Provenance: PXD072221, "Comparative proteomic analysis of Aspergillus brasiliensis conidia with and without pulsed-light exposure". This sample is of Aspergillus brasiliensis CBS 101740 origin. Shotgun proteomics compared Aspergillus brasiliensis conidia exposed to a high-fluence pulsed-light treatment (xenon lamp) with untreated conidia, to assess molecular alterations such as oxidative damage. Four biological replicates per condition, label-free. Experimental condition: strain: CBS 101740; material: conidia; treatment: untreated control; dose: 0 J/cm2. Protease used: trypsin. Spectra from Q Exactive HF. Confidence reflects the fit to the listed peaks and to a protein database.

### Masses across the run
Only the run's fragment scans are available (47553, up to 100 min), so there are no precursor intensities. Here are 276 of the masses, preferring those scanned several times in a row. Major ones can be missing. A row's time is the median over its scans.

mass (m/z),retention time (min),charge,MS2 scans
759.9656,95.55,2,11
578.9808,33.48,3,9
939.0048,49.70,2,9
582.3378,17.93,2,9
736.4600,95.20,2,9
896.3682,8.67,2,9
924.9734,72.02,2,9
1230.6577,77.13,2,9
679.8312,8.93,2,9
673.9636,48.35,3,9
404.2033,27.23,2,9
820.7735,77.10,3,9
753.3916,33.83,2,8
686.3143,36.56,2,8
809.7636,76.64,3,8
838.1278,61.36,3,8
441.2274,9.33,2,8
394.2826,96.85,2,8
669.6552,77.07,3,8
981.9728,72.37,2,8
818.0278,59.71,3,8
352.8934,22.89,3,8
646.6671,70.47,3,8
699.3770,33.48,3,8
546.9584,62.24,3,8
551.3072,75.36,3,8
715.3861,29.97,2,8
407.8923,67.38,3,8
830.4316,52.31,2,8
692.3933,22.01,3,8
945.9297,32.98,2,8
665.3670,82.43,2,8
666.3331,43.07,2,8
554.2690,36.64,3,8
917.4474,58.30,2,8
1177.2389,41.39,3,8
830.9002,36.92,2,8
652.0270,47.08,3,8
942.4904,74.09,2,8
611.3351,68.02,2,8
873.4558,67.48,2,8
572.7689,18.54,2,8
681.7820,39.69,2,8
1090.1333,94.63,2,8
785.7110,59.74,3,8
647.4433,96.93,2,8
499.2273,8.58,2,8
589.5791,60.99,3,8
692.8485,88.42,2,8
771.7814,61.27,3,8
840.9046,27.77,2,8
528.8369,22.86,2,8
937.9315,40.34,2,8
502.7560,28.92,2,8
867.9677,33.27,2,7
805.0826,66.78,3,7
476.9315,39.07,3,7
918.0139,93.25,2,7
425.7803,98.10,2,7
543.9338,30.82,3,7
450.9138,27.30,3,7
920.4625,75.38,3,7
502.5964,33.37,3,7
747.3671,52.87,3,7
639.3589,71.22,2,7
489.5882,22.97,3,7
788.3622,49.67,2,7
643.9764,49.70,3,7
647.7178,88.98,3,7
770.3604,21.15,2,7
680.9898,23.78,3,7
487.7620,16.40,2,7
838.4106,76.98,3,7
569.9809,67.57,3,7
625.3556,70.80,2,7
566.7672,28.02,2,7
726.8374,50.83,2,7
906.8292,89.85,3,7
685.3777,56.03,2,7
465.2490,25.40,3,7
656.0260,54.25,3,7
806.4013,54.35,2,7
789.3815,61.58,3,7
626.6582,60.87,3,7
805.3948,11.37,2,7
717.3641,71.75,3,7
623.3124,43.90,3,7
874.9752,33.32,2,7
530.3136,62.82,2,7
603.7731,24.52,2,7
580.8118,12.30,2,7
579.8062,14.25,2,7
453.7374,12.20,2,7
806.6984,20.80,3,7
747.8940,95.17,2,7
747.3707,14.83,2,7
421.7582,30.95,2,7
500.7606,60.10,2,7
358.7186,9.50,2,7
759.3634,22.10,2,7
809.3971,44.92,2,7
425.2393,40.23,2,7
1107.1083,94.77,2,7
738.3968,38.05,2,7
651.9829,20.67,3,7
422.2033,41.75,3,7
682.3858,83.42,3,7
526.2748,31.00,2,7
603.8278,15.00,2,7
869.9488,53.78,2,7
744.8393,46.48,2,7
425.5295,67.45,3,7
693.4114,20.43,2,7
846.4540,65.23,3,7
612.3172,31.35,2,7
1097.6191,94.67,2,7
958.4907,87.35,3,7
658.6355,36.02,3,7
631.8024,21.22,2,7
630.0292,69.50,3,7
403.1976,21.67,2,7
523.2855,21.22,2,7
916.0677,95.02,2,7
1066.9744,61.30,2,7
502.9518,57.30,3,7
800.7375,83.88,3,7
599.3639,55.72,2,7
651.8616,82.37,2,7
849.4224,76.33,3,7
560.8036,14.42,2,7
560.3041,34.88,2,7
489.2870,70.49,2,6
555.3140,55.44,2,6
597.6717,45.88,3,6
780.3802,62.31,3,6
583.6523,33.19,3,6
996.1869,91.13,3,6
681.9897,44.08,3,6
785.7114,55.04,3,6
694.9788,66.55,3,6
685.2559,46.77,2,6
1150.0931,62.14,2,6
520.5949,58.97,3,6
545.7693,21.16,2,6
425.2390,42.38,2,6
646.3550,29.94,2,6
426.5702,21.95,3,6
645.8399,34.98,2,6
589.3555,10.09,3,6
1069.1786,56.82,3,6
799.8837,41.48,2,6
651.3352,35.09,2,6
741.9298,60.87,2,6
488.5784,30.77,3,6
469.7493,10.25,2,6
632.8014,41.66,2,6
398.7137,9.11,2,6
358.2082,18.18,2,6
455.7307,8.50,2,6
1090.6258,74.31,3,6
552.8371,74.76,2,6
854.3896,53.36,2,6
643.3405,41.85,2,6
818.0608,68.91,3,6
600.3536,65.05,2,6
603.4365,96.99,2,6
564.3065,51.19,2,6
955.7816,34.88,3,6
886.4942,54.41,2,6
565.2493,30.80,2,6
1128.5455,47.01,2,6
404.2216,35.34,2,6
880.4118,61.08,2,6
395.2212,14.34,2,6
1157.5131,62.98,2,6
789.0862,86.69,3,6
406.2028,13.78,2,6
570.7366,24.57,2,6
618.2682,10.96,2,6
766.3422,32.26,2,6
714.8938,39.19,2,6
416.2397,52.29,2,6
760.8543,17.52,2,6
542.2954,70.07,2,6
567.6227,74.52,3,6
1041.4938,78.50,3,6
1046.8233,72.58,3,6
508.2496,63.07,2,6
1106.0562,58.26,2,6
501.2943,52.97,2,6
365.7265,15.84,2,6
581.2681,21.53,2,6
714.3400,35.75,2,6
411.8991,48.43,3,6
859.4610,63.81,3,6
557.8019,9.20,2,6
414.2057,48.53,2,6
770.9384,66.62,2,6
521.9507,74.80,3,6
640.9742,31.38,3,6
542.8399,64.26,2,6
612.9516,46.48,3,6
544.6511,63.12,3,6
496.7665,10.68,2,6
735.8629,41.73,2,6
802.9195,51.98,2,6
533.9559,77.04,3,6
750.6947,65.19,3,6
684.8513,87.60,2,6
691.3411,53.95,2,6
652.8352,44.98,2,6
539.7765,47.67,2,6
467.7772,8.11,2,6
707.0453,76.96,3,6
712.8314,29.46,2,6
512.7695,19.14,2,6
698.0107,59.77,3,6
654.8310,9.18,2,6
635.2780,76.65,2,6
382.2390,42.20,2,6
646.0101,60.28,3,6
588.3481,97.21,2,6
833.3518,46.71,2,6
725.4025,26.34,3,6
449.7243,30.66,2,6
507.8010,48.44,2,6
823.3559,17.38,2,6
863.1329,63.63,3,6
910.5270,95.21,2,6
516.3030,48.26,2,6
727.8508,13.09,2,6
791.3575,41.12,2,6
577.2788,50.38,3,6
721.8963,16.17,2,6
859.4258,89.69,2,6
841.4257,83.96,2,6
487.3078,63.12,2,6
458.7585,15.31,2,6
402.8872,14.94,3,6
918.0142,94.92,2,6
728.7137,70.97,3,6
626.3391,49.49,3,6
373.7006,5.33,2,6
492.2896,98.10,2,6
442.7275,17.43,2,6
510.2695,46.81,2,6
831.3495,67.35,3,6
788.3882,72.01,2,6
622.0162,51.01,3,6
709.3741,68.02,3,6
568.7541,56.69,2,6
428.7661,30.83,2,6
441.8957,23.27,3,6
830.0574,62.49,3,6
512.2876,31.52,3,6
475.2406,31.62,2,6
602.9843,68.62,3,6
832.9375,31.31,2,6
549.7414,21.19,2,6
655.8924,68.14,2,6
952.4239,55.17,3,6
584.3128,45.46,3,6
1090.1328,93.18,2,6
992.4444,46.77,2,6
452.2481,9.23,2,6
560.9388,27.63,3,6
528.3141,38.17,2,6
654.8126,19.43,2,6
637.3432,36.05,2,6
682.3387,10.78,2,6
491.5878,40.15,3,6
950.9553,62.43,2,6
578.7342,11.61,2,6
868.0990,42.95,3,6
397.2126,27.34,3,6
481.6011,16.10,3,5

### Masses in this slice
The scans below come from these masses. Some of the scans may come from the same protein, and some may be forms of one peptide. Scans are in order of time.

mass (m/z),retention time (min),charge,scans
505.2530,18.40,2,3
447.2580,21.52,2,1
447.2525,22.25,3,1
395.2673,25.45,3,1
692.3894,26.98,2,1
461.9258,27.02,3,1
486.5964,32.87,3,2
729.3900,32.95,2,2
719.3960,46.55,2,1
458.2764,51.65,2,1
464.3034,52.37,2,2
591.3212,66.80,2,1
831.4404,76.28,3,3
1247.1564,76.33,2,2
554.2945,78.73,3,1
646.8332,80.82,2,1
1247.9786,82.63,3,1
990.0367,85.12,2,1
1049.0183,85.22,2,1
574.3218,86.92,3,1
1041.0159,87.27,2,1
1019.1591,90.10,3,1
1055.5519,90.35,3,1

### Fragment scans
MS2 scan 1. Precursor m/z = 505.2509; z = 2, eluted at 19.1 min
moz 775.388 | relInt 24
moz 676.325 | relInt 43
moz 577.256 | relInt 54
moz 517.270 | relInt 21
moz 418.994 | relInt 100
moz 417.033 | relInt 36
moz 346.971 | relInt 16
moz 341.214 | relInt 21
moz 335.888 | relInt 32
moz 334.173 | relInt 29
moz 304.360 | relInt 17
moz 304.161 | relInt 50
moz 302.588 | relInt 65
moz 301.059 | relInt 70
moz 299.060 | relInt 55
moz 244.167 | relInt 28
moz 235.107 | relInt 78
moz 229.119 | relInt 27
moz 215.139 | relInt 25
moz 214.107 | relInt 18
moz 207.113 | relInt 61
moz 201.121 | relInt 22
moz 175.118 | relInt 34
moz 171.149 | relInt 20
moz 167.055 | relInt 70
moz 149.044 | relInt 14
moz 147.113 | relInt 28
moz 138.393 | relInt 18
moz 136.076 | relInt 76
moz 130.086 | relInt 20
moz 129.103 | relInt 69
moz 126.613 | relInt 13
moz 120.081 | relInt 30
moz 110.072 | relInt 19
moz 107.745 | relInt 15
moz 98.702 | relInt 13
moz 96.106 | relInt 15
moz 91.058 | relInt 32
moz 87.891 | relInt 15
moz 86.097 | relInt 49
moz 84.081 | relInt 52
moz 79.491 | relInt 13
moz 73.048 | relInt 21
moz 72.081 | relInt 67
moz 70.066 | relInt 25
Suggested sequence: AYVVSADER [very strong, 99%]
Labelled peaks: b2 235.107, imm Y 136.076, imm V 72.081, a2 207.113, y5 577.256, y2 304.161, y6 676.325, y1 175.118, b3 334.173, y7 775.388

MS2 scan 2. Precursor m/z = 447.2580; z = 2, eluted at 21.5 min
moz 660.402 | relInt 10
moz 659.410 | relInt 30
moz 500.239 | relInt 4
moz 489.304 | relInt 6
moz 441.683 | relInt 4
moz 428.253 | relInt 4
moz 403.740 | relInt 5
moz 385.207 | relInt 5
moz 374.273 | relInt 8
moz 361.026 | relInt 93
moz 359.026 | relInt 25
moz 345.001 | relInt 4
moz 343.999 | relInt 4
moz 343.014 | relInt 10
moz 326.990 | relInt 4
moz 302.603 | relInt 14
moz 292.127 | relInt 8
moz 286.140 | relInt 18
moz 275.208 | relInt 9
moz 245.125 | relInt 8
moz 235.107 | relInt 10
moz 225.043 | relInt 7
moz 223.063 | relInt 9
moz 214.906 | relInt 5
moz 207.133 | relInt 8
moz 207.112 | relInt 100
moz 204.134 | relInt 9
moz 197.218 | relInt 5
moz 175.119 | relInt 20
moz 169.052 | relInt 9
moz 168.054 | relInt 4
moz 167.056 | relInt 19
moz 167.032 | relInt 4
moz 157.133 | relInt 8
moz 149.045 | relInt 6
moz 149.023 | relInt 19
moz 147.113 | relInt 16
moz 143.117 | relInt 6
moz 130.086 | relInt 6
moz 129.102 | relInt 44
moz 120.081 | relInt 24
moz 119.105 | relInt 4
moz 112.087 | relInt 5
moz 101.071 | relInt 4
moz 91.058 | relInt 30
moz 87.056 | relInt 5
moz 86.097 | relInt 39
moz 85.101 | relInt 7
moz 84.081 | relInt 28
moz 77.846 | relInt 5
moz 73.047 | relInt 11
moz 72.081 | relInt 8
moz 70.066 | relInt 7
Suggested sequence: SFGIDVKK [very strong, 99%]
Labelled peaks: a2 207.112, y1-H2O 129.102, imm L/I 86.097, y6 659.410, imm K-NH3 84.081, imm F 120.081, int(GID) 286.140, y1 147.113, b2 235.107, y2 275.208, y3 374.273, imm V 72.081, b3 292.127, y1-NH3 130.086, y4 489.304, int(GIDV) 385.207, y7++ 403.740

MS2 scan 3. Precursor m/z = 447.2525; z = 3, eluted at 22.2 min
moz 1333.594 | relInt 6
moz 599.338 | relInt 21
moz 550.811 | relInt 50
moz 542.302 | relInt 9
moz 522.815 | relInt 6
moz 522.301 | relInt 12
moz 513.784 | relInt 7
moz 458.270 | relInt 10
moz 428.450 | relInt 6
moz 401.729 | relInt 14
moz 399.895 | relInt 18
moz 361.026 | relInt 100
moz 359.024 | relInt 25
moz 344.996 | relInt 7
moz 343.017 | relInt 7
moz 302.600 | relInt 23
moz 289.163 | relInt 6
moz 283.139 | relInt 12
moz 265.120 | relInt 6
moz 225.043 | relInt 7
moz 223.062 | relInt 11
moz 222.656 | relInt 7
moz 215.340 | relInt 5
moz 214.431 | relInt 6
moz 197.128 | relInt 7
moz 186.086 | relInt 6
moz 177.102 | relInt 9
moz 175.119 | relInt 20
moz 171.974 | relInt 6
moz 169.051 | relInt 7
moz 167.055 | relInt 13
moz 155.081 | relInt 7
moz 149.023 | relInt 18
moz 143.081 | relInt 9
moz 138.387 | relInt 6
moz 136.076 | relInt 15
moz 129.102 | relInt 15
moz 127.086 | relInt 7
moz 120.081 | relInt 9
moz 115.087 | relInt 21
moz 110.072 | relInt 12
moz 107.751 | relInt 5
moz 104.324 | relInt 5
Suggested sequence: AAPGQLSAAEIRR [very strong, 99%]
Labelled peaks: y10++ 550.811, a2 115.087, y11++ 599.338, y1 175.119, y11+++ 399.895, y7++ 401.729, y9++ 522.301, int(PGQ) 283.139, y8++ 458.270, y10-NH3++ 542.302, b2 143.081, y9-NH3++ 513.784, y3++ 222.656

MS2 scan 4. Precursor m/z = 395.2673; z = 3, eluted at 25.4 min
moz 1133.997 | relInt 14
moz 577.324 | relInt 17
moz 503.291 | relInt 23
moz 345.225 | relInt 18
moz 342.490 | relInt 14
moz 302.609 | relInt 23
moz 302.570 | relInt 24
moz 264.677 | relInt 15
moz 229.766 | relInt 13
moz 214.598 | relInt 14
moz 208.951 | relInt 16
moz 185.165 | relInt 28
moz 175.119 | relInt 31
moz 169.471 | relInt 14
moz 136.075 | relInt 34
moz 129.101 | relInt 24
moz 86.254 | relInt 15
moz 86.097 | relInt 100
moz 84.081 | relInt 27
Suggested sequence: KKVVLLSAIGR [strong, 90%]
Labelled peaks: imm L/I 86.097, y1 175.119, imm K-NH3 84.081, b2++ 129.101, y5 503.291, y3 345.225

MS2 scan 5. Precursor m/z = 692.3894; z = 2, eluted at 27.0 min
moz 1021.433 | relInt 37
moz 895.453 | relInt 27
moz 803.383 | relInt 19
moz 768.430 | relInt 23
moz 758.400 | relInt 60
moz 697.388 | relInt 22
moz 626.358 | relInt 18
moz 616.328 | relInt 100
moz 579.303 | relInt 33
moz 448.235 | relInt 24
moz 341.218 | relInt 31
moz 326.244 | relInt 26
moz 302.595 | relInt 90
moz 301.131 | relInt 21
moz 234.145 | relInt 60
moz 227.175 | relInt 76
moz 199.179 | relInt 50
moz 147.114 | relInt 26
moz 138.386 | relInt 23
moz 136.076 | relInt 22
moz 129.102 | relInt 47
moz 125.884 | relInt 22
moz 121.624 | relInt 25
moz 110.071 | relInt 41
Suggested sequence: LLVYHAAPGEVSK [strong, 90%]
Labelled peaks: y6 616.328, b2 227.175, y2 234.145, y8 758.400, a2 199.179, y1-H2O 129.102, imm H 110.071, y11++ 579.303, y9 895.453, b3 326.244, y1 147.114, y9++ 448.235, b7 768.430, imm Y 136.076, int(YH) 301.131, b5 626.358

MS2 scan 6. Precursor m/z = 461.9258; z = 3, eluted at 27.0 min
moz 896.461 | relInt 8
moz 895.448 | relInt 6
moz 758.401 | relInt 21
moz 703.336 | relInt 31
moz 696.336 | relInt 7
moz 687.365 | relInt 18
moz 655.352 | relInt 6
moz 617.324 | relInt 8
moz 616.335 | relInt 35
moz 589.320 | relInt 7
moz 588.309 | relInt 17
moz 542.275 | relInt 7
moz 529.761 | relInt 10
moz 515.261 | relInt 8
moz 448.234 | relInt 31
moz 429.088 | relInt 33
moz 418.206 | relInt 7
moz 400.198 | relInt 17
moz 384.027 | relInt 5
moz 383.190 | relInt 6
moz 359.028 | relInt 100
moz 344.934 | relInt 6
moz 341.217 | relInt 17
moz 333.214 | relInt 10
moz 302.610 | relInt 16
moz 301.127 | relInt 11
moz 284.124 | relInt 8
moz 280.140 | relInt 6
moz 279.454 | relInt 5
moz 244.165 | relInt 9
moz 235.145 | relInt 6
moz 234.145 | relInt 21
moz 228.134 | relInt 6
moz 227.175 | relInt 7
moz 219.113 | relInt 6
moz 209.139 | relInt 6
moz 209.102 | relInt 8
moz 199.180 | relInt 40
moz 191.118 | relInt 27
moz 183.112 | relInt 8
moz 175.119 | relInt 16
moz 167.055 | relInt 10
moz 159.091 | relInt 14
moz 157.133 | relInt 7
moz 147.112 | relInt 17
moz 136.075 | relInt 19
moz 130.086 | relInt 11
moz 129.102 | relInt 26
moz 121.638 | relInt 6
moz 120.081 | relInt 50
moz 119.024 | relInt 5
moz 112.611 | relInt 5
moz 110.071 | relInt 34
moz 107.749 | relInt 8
The same neutral mass as scan 5, at another charge and at about the same time. The peaks in common include scan 5's b2, y1, y2, y6, y8, y9 and y9++.
Suggested sequence: LLVYHAAPGEVSK [very strong, 99%]
Labelled peaks: a2 199.180, y6 616.335, imm H 110.071, y9++ 448.234, y1-H2O 129.102, y2 234.145, y8 758.401, imm Y 136.075, y7 687.365, int(VYH) 400.198, y1 147.112, y1-NH3 130.086, y3 333.214, y10++ 529.761, int(PGE) 284.124, b2 227.175, int(HAA) 280.140, int(PGEV) 383.190, y9 895.448

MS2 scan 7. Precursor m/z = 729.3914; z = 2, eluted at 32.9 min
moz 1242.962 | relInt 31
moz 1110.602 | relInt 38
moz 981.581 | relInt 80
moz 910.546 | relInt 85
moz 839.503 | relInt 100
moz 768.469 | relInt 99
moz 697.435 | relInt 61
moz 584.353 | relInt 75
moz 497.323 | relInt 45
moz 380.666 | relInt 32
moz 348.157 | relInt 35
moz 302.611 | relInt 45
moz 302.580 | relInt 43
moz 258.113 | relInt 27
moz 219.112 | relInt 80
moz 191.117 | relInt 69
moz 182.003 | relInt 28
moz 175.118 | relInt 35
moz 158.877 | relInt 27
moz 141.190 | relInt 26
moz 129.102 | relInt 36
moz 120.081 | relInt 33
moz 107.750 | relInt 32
Suggested sequence: AFEEAAAAISPKPR [very strong, 99%]
Labelled peaks: y8 839.503, y7 768.469, y9 910.546, b2 219.112, y10 981.581, y5 584.353, a2 191.117, y6 697.435, y4 497.323, b3 348.157, y1 175.118, imm F 120.081

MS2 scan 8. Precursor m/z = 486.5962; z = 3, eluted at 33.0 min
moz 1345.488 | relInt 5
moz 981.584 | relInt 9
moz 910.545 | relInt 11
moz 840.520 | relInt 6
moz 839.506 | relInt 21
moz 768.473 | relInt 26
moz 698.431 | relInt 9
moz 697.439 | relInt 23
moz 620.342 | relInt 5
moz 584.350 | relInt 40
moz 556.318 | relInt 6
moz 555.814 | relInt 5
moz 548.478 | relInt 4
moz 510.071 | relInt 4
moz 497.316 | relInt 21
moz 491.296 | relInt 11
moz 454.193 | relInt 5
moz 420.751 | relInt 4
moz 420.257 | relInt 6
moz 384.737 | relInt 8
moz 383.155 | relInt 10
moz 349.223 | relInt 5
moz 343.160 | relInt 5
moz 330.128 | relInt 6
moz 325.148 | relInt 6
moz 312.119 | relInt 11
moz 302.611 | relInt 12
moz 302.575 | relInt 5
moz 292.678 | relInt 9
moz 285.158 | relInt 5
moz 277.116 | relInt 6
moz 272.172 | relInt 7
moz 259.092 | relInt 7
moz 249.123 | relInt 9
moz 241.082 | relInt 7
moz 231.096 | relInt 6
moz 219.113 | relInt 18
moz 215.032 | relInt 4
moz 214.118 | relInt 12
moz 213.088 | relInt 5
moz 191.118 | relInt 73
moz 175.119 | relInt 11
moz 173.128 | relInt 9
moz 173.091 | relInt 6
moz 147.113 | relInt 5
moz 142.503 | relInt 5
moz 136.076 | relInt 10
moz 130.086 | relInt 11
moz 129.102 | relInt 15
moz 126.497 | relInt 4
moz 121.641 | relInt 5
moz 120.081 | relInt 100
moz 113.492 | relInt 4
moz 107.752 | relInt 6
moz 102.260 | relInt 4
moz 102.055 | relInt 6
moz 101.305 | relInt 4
The same neutral mass as scan 7, in a different charge state and at about the same time. Recurring here: that scan's y1, y4, y5, y6, y7, y8, y9 and y10.
Suggested sequence: AFEEAAAAISPKPR [very strong, 99%]
Labelled peaks: imm F 120.081, a2 191.118, y5 584.350, y7 768.473, y6 697.439, y8 839.506, y4 497.316, b2 219.113, int(AAA) 214.118, y10++ 491.296, y1 175.119, y9 910.545, int(EEA-H2O) 312.119, y10 981.584, y5++ 292.678, int(FE-CO) 249.123, y7++ 384.737, int(EE) 259.092, int(EE-H2O) 241.082, y2 272.172, y11++ M+1 556.318, imm E 102.055, int(EEA) 330.128, int(EE-CO) 231.096, int(FE) 277.116, y8++ 420.257, y11++ 555.814, int(EAAA) 343.160, y6++ 349.223, y12++ 620.342

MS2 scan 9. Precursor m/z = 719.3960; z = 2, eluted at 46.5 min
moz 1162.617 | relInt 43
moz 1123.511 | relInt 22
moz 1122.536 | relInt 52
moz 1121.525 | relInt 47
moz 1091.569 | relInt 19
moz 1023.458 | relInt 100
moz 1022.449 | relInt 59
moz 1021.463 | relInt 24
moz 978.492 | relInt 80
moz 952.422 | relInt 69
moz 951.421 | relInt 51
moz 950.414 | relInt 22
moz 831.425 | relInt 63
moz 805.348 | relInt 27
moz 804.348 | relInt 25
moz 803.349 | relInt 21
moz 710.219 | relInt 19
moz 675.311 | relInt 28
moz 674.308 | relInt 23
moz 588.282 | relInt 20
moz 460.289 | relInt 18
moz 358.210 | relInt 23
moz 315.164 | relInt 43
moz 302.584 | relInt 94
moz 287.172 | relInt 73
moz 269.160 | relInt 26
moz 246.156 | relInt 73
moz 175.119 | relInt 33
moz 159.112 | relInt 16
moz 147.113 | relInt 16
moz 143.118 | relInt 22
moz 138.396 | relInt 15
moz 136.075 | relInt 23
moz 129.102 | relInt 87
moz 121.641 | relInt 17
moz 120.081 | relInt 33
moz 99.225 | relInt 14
Suggested sequence: KFAIFGSPISQSR [strong, 90%]
Labelled peaks: y9 978.492, y8 831.425, y11 1162.617, y1 175.119, imm F 120.081, y10 1091.569, b4 460.289
Apparently also in the isolation window: GSGIVAFESPEDAR (2+, m/z 717.84): y2 246.156, b4 315.164, y6 674.308, y7 803.349, y8 950.414

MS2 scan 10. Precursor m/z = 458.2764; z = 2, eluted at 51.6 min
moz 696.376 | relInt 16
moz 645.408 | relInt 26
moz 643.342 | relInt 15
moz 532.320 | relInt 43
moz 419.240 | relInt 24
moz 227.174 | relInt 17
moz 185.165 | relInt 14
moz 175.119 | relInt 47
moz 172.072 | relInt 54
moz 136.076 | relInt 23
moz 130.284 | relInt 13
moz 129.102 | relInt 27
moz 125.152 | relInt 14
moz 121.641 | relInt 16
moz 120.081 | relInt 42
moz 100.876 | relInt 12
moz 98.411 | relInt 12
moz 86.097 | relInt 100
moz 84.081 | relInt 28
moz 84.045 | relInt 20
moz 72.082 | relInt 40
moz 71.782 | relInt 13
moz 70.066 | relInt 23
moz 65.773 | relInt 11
Suggested sequence: GNVLLIMR [very strong, 99%]
Labelled peaks: imm L/I 86.097, b2 172.072, y1 175.119, y4 532.320, imm V 72.082, y5 645.408, y3 419.240, int(LL) 227.174

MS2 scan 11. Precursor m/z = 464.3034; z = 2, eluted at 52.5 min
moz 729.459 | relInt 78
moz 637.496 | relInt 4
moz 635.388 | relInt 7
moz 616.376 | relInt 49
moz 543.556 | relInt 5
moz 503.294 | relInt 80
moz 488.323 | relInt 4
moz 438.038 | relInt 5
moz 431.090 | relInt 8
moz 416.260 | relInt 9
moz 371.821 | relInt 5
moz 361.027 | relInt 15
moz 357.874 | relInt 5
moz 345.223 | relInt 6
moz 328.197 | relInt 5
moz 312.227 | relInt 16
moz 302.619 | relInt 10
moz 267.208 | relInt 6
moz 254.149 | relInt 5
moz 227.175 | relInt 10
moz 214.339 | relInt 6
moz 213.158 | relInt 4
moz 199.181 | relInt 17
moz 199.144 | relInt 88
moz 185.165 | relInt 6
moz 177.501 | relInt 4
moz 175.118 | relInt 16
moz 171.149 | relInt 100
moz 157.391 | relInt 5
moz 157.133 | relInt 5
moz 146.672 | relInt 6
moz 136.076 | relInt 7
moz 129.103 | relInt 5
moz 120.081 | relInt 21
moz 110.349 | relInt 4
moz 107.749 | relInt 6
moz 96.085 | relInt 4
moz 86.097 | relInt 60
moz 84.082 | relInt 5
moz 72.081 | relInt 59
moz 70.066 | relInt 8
Compared with scan 4, the neutral mass is about 256.19 Da lighter. Recurring here: that scan's y1, y3 and y5.
Suggested sequence: VVLLSAIGR [very strong, 99%]
Labelled peaks: a2 171.149, b2 199.144, y5 503.294, y7 729.459, imm L/I 86.097, imm V 72.081, y6 616.376, int(LL-CO) 199.181, y1 175.118, b3 312.227, int(LL) 227.175, y4 416.260, int(VL-CO) 185.165, y3 345.223, y3-NH3 328.197, int(VL) 213.158

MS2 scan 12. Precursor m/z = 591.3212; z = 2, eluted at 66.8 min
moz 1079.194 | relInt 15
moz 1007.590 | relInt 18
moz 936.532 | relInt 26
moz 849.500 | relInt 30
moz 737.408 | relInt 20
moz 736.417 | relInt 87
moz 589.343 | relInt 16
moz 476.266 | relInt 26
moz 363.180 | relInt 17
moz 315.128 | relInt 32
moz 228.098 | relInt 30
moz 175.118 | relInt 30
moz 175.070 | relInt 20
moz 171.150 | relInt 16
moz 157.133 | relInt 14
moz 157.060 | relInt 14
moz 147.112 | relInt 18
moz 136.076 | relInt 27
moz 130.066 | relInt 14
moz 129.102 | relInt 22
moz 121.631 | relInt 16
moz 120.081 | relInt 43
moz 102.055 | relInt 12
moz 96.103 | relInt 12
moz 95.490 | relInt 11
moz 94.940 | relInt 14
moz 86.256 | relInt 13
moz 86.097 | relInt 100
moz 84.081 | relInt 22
Suggested sequence: SSASIFIIGMR [very strong, 99%]
Labelled peaks: imm L/I 86.097, y6 736.417, imm F 120.081, b4-H2O 315.128, y1 175.118, y7 849.500, b3-H2O 228.098, y4 476.266, y8 936.532, b2 175.070, y9 1007.590, y3 363.180, y5 589.343, b2-H2O 157.060

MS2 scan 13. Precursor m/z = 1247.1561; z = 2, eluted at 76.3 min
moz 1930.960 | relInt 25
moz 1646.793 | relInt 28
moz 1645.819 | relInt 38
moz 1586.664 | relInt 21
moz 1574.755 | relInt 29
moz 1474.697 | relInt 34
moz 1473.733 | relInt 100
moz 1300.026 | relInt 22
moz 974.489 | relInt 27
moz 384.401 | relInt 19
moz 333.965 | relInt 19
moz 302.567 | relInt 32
Suggested sequence: FLTTVATLATPTSVDSNVLTGNNR selected as M+1 [weak, 60%] / something unlisted [weak, 40%]
Labelled peaks: y14 1473.733, y16 1645.819, y15 1574.755, y9 974.489, y19 1930.960

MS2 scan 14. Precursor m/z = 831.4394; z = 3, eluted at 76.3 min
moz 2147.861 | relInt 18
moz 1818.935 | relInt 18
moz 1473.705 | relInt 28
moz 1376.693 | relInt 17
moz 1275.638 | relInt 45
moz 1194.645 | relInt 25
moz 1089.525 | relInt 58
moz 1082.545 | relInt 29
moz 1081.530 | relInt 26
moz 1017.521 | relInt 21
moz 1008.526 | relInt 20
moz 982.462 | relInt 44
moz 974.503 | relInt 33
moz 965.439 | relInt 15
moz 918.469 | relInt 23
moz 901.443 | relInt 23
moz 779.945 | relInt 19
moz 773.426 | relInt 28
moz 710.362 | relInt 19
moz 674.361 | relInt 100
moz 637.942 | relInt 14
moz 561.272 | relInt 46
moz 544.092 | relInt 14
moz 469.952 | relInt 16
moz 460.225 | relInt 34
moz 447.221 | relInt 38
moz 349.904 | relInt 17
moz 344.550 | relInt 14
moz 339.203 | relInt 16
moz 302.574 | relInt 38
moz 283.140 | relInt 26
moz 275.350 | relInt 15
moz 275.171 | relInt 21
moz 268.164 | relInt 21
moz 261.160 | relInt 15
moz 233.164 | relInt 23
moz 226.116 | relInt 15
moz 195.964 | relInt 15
Suggested sequence: FLTTVATLATPTSVDSNVLTGNNR [strong, 90%]
Labelled peaks: y6 674.361, y10 1089.525, y5 561.272, y12 1275.638, y4 460.225, y9 974.503, y7 773.426, y14 1473.705, a2 233.164, b18 1818.935, y13 1376.693, b2 261.160

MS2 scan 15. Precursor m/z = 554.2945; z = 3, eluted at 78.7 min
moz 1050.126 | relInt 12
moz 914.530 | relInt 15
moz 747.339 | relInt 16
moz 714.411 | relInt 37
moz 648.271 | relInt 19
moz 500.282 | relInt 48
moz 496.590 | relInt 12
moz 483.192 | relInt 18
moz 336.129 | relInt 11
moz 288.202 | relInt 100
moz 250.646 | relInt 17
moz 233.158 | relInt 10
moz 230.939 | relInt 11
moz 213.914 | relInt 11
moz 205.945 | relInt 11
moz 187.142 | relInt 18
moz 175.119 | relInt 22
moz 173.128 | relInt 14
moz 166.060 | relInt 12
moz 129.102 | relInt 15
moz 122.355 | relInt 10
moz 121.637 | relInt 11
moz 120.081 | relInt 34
Suggested sequence: EHSFFVSLTLPDLR [strong, 90%]
Labelled peaks: y2 288.202, y4 500.282, y6 714.411, imm F 120.081, y1 175.119, b5 648.271, b4-H2O 483.192, y4++ 250.646, b6 747.339, y8 914.530, b3-H2O 336.129

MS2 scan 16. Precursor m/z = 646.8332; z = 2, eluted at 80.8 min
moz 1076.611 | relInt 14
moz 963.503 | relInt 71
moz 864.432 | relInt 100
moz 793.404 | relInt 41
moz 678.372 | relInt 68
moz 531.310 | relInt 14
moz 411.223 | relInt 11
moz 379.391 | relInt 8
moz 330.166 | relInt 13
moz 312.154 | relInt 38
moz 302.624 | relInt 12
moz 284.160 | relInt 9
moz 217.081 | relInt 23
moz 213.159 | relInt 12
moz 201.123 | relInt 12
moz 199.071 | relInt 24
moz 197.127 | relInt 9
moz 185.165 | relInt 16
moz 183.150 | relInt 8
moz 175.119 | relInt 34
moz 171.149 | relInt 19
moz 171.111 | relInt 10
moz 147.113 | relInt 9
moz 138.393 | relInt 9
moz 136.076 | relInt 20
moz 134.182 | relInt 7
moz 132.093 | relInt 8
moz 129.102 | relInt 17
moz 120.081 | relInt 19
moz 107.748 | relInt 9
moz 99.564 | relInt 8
Suggested sequence: ESIVADFGLWR [very strong, 99%]
Labelled peaks: y7 864.432, y8 963.503, y5 678.372, y6 793.404, b3-H2O 312.154, y1 175.119, b2-H2O 199.071, b2 217.081, imm F 120.081, int(IV-CO) 185.165, y4 531.310, b3 330.166, int(IV) 213.159, int(SI) 201.123, b4-H2O 411.223, int(VA) 171.111

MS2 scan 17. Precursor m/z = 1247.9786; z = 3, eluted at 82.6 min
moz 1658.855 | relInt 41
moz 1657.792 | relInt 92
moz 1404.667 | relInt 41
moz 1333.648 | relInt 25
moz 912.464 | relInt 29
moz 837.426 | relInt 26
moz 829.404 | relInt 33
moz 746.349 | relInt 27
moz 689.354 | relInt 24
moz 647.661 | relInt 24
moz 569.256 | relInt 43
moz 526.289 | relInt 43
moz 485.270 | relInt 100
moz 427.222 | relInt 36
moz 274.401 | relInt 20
Suggested sequence: ASVVPNEDISVVLAPSIEVYPGVATSSNVVC(cam)TPPGSK selected as M+2 [weak, 55%] / something unlisted [weak, 45%]
Labelled peaks: y5 485.270, y17 1657.792, int(PNEDI) 569.256, y14 1404.667, y17++ 829.404, y7 746.349, y13 1333.648

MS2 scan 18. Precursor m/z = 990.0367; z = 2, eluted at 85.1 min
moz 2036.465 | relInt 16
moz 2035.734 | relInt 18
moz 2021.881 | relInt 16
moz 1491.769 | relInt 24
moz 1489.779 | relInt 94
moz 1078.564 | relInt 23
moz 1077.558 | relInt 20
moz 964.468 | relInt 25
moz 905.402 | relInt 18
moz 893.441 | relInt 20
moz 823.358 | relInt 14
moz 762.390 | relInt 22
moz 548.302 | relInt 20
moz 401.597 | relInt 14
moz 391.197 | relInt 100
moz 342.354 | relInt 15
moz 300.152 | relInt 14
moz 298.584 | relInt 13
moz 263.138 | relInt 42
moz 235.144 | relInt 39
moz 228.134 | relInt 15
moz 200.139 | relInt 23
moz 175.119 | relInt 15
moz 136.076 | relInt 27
Suggested sequence: YVQVPTTLLAMVDSSIGGK [strong, 90%]
Labelled peaks: b3 391.197, y15 1489.779, b2 263.138, a2 235.144, imm Y 136.076, y10 964.468, y11 M+1 1078.564, int(VQ-CO) 200.139, y8 762.390, y9 893.441, y6 548.302, y11 1077.558, int(VQ) 228.134, int(PTT) 300.152

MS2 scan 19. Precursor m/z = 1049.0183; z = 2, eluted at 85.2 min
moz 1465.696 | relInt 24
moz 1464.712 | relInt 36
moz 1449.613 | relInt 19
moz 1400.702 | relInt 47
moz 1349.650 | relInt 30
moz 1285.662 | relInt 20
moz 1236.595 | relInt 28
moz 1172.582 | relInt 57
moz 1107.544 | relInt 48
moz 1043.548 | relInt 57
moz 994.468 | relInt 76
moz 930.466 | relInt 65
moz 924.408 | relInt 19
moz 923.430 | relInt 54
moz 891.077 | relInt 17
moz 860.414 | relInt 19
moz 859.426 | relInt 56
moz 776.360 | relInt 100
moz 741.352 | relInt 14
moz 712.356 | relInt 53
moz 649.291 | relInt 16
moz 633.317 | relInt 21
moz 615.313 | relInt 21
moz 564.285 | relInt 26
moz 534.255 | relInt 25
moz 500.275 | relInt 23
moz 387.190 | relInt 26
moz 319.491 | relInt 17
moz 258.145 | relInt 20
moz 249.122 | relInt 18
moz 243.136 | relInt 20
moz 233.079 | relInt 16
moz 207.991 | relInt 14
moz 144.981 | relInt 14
Suggested sequence: SGIEFVDLEIAFPDEM(ox)LR [very strong, 99%]
Labelled peaks: y6 776.360, y8 994.468, y8-CH4SO 930.466, y9-CH4SO 1043.548, y7 923.430, y9 1107.544, b13-H2O 1400.702, y12 1464.712, y10 1236.595, y4 564.285, b4 387.190, b5 534.255, b6 633.317, b6-H2O 615.313, b3 258.145, int(IE) 243.136

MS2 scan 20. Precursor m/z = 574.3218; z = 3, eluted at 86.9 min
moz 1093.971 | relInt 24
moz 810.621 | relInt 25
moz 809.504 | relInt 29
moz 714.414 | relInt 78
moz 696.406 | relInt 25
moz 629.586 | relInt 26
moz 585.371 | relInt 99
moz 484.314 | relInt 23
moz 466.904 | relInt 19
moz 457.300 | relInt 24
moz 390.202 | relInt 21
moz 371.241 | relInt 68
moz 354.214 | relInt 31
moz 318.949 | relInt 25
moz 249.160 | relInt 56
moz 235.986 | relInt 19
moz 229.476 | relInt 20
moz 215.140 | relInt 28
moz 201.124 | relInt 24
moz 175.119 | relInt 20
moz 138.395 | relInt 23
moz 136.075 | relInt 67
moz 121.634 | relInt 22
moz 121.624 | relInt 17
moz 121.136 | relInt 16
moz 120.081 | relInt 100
Suggested sequence: IYIDLEFLETLPVR [strong, 90%]
Labelled peaks: imm F 120.081, y5 585.371, y6 714.414, y3 371.241, imm Y 136.075, a2 249.160, y3-NH3 354.214, int(TL) 215.140, y6-H2O 696.406, int(LEF) 390.202, y1 175.119

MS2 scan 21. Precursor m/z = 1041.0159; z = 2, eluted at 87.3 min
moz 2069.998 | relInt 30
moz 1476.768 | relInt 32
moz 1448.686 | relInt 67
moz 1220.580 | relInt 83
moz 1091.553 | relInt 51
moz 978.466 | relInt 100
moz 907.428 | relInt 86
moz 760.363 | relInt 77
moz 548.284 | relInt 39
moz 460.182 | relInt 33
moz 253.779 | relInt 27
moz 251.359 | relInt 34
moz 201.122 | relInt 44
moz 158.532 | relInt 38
Compared with scan 19, the neutral mass is about 16.00 Da lighter. Moved by the same mass: that scan's y4 to 548.284, y6 to 760.363, y7 to 907.428, y8 to 978.466, y9 to 1091.553.
Suggested sequence: SGIEFVDLEIAFPDEMLR [strong, 90%]
Labelled peaks: y8 978.466, y7 907.428, y10 1220.580, y6 760.363, y12 1448.686, y9 1091.553, y4 548.284

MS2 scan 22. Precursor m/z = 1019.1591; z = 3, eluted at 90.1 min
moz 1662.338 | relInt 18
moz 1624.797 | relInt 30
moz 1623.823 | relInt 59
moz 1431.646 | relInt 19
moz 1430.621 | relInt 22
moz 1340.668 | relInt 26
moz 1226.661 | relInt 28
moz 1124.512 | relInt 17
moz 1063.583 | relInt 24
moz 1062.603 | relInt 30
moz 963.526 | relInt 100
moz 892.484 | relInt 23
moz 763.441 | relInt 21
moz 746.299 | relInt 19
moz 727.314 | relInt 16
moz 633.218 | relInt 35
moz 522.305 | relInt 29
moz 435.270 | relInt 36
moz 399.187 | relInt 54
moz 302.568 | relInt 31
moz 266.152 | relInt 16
Suggested sequence: VDLLEDPTM(ox)DGDIPSVDYVAEQLSFLR selected as M+2 [strong, 90%]
Labelled peaks: y8 963.526, y14 1623.823, int(PSVD) 399.187, y3 435.270, int(PTM(ox)DGD) 633.218, y9 1062.603, y4 522.305, y11 1340.668, y7 892.484, b13 1430.621, y6 763.441

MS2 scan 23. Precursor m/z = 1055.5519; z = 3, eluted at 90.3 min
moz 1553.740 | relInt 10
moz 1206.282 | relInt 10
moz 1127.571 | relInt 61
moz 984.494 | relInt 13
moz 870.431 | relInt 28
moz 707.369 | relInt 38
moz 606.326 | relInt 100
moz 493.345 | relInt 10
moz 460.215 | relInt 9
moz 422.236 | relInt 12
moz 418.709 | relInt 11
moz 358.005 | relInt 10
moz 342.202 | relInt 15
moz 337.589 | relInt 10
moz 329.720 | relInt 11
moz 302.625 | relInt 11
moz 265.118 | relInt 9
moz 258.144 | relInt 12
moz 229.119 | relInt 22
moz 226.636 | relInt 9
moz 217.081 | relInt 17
Suggested sequence: DLINGLSSTTYVLITDTNIGSLYTPSFQK selected as M+3 [strong, 85%] / something unlisted [very weak, 15%]
Labelled peaks: y5 606.326, y10 1127.571, y6 707.369, y7 870.431, b2 229.119, int(TD) 217.081, b3 342.202, b10-H2O 984.494, y3 422.236, y2-NH3 258.144, y14-NH3 1553.740, int(TY) 265.118, int(PSFQ) 460.215

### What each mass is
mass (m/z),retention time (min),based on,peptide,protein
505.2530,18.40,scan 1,AYVVSADER,Pentafunctional AROM polypeptide (A0A1L9UP61)
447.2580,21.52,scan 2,SFGIDVKK,Pentafunctional AROM polypeptide (A0A1L9UP61)
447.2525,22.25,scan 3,AAPGQLSAAEIRR,Pentafunctional AROM polypeptide (A0A1L9UP61)
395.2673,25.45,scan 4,KKVVLLSAIGR,Pentafunctional AROM polypeptide (A0A1L9UP61)
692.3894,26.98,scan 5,LLVYHAAPGEVSK,Pentafunctional AROM polypeptide (A0A1L9UP61)
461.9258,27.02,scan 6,LLVYHAAPGEVSK,Pentafunctional AROM polypeptide (A0A1L9UP61)
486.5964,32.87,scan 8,AFEEAAAAISPKPR,Pentafunctional AROM polypeptide (A0A1L9UP61)
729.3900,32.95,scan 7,AFEEAAAAISPKPR,Pentafunctional AROM polypeptide (A0A1L9UP61)
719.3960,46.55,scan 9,KFAIFGSPISQSR,Pentafunctional AROM polypeptide (A0A1L9UP61)
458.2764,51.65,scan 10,GNVLLIMR,Pentafunctional AROM polypeptide (A0A1L9UP61)
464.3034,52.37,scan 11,VVLLSAIGR,Pentafunctional AROM polypeptide (A0A1L9UP61)
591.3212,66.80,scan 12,SSASIFIIGMR,Pentafunctional AROM polypeptide (A0A1L9UP61)
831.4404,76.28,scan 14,FLTTVATLATPTSVDSNVLTGNNR,Pentafunctional AROM polypeptide (A0A1L9UP61)
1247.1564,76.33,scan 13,FLTTVATLATPTSVDSNVLTGNNR selected as M+1 (uncertain),"Pentafunctional AROM polypeptide (A0A1L9UP61), if the peptide is right"
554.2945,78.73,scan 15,EHSFFVSLTLPDLR,Pentafunctional AROM polypeptide (A0A1L9UP61)
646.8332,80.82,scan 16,ESIVADFGLWR,Pentafunctional AROM polypeptide (A0A1L9UP61)
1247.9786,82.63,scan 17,ASVVPNEDISVVLAPSIEVYPGVATSSNVVC(cam)TPPGSK selected as M+2 (uncertain),"Pentafunctional AROM polypeptide (A0A1L9UP61), if the peptide is right"
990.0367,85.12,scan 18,YVQVPTTLLAMVDSSIGGK,Pentafunctional AROM polypeptide (A0A1L9UP61)
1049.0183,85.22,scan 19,SGIEFVDLEIAFPDEM(ox)LR,Pentafunctional AROM polypeptide (A0A1L9UP61)
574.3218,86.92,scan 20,IYIDLEFLETLPVR,Pentafunctional AROM polypeptide (A0A1L9UP61)
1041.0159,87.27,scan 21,SGIEFVDLEIAFPDEMLR,Pentafunctional AROM polypeptide (A0A1L9UP61)
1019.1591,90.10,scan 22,VDLLEDPTM(ox)DGDIPSVDYVAEQLSFLR selected as M+2,Pentafunctional AROM polypeptide (A0A1L9UP61)
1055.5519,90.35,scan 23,DLINGLSSTTYVLITDTNIGSLYTPSFQK selected as M+3,Pentafunctional AROM polypeptide (A0A1L9UP61)

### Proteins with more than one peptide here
- Scans 1, 2, 3, 4, 5, 6, 7, 8, 9, 10, 11, 12, 14, 15, 16, 18, 19, 20, 21, 22 and 23: 18 peptides of Pentafunctional AROM polypeptide (ASPBRDRAFT_506980, A0A1L9UP61). These scans cover residues 14-24, 30-85, 135-153, 174-187, 252-260, 364-374, 495-518, 611-618, 864-874, 965-972, 1051-1064, 1084-1110, 1148-1165, 1269-1281 and 1293-1305 of its 1588 residues. Scans 13 and 17 may belong here too.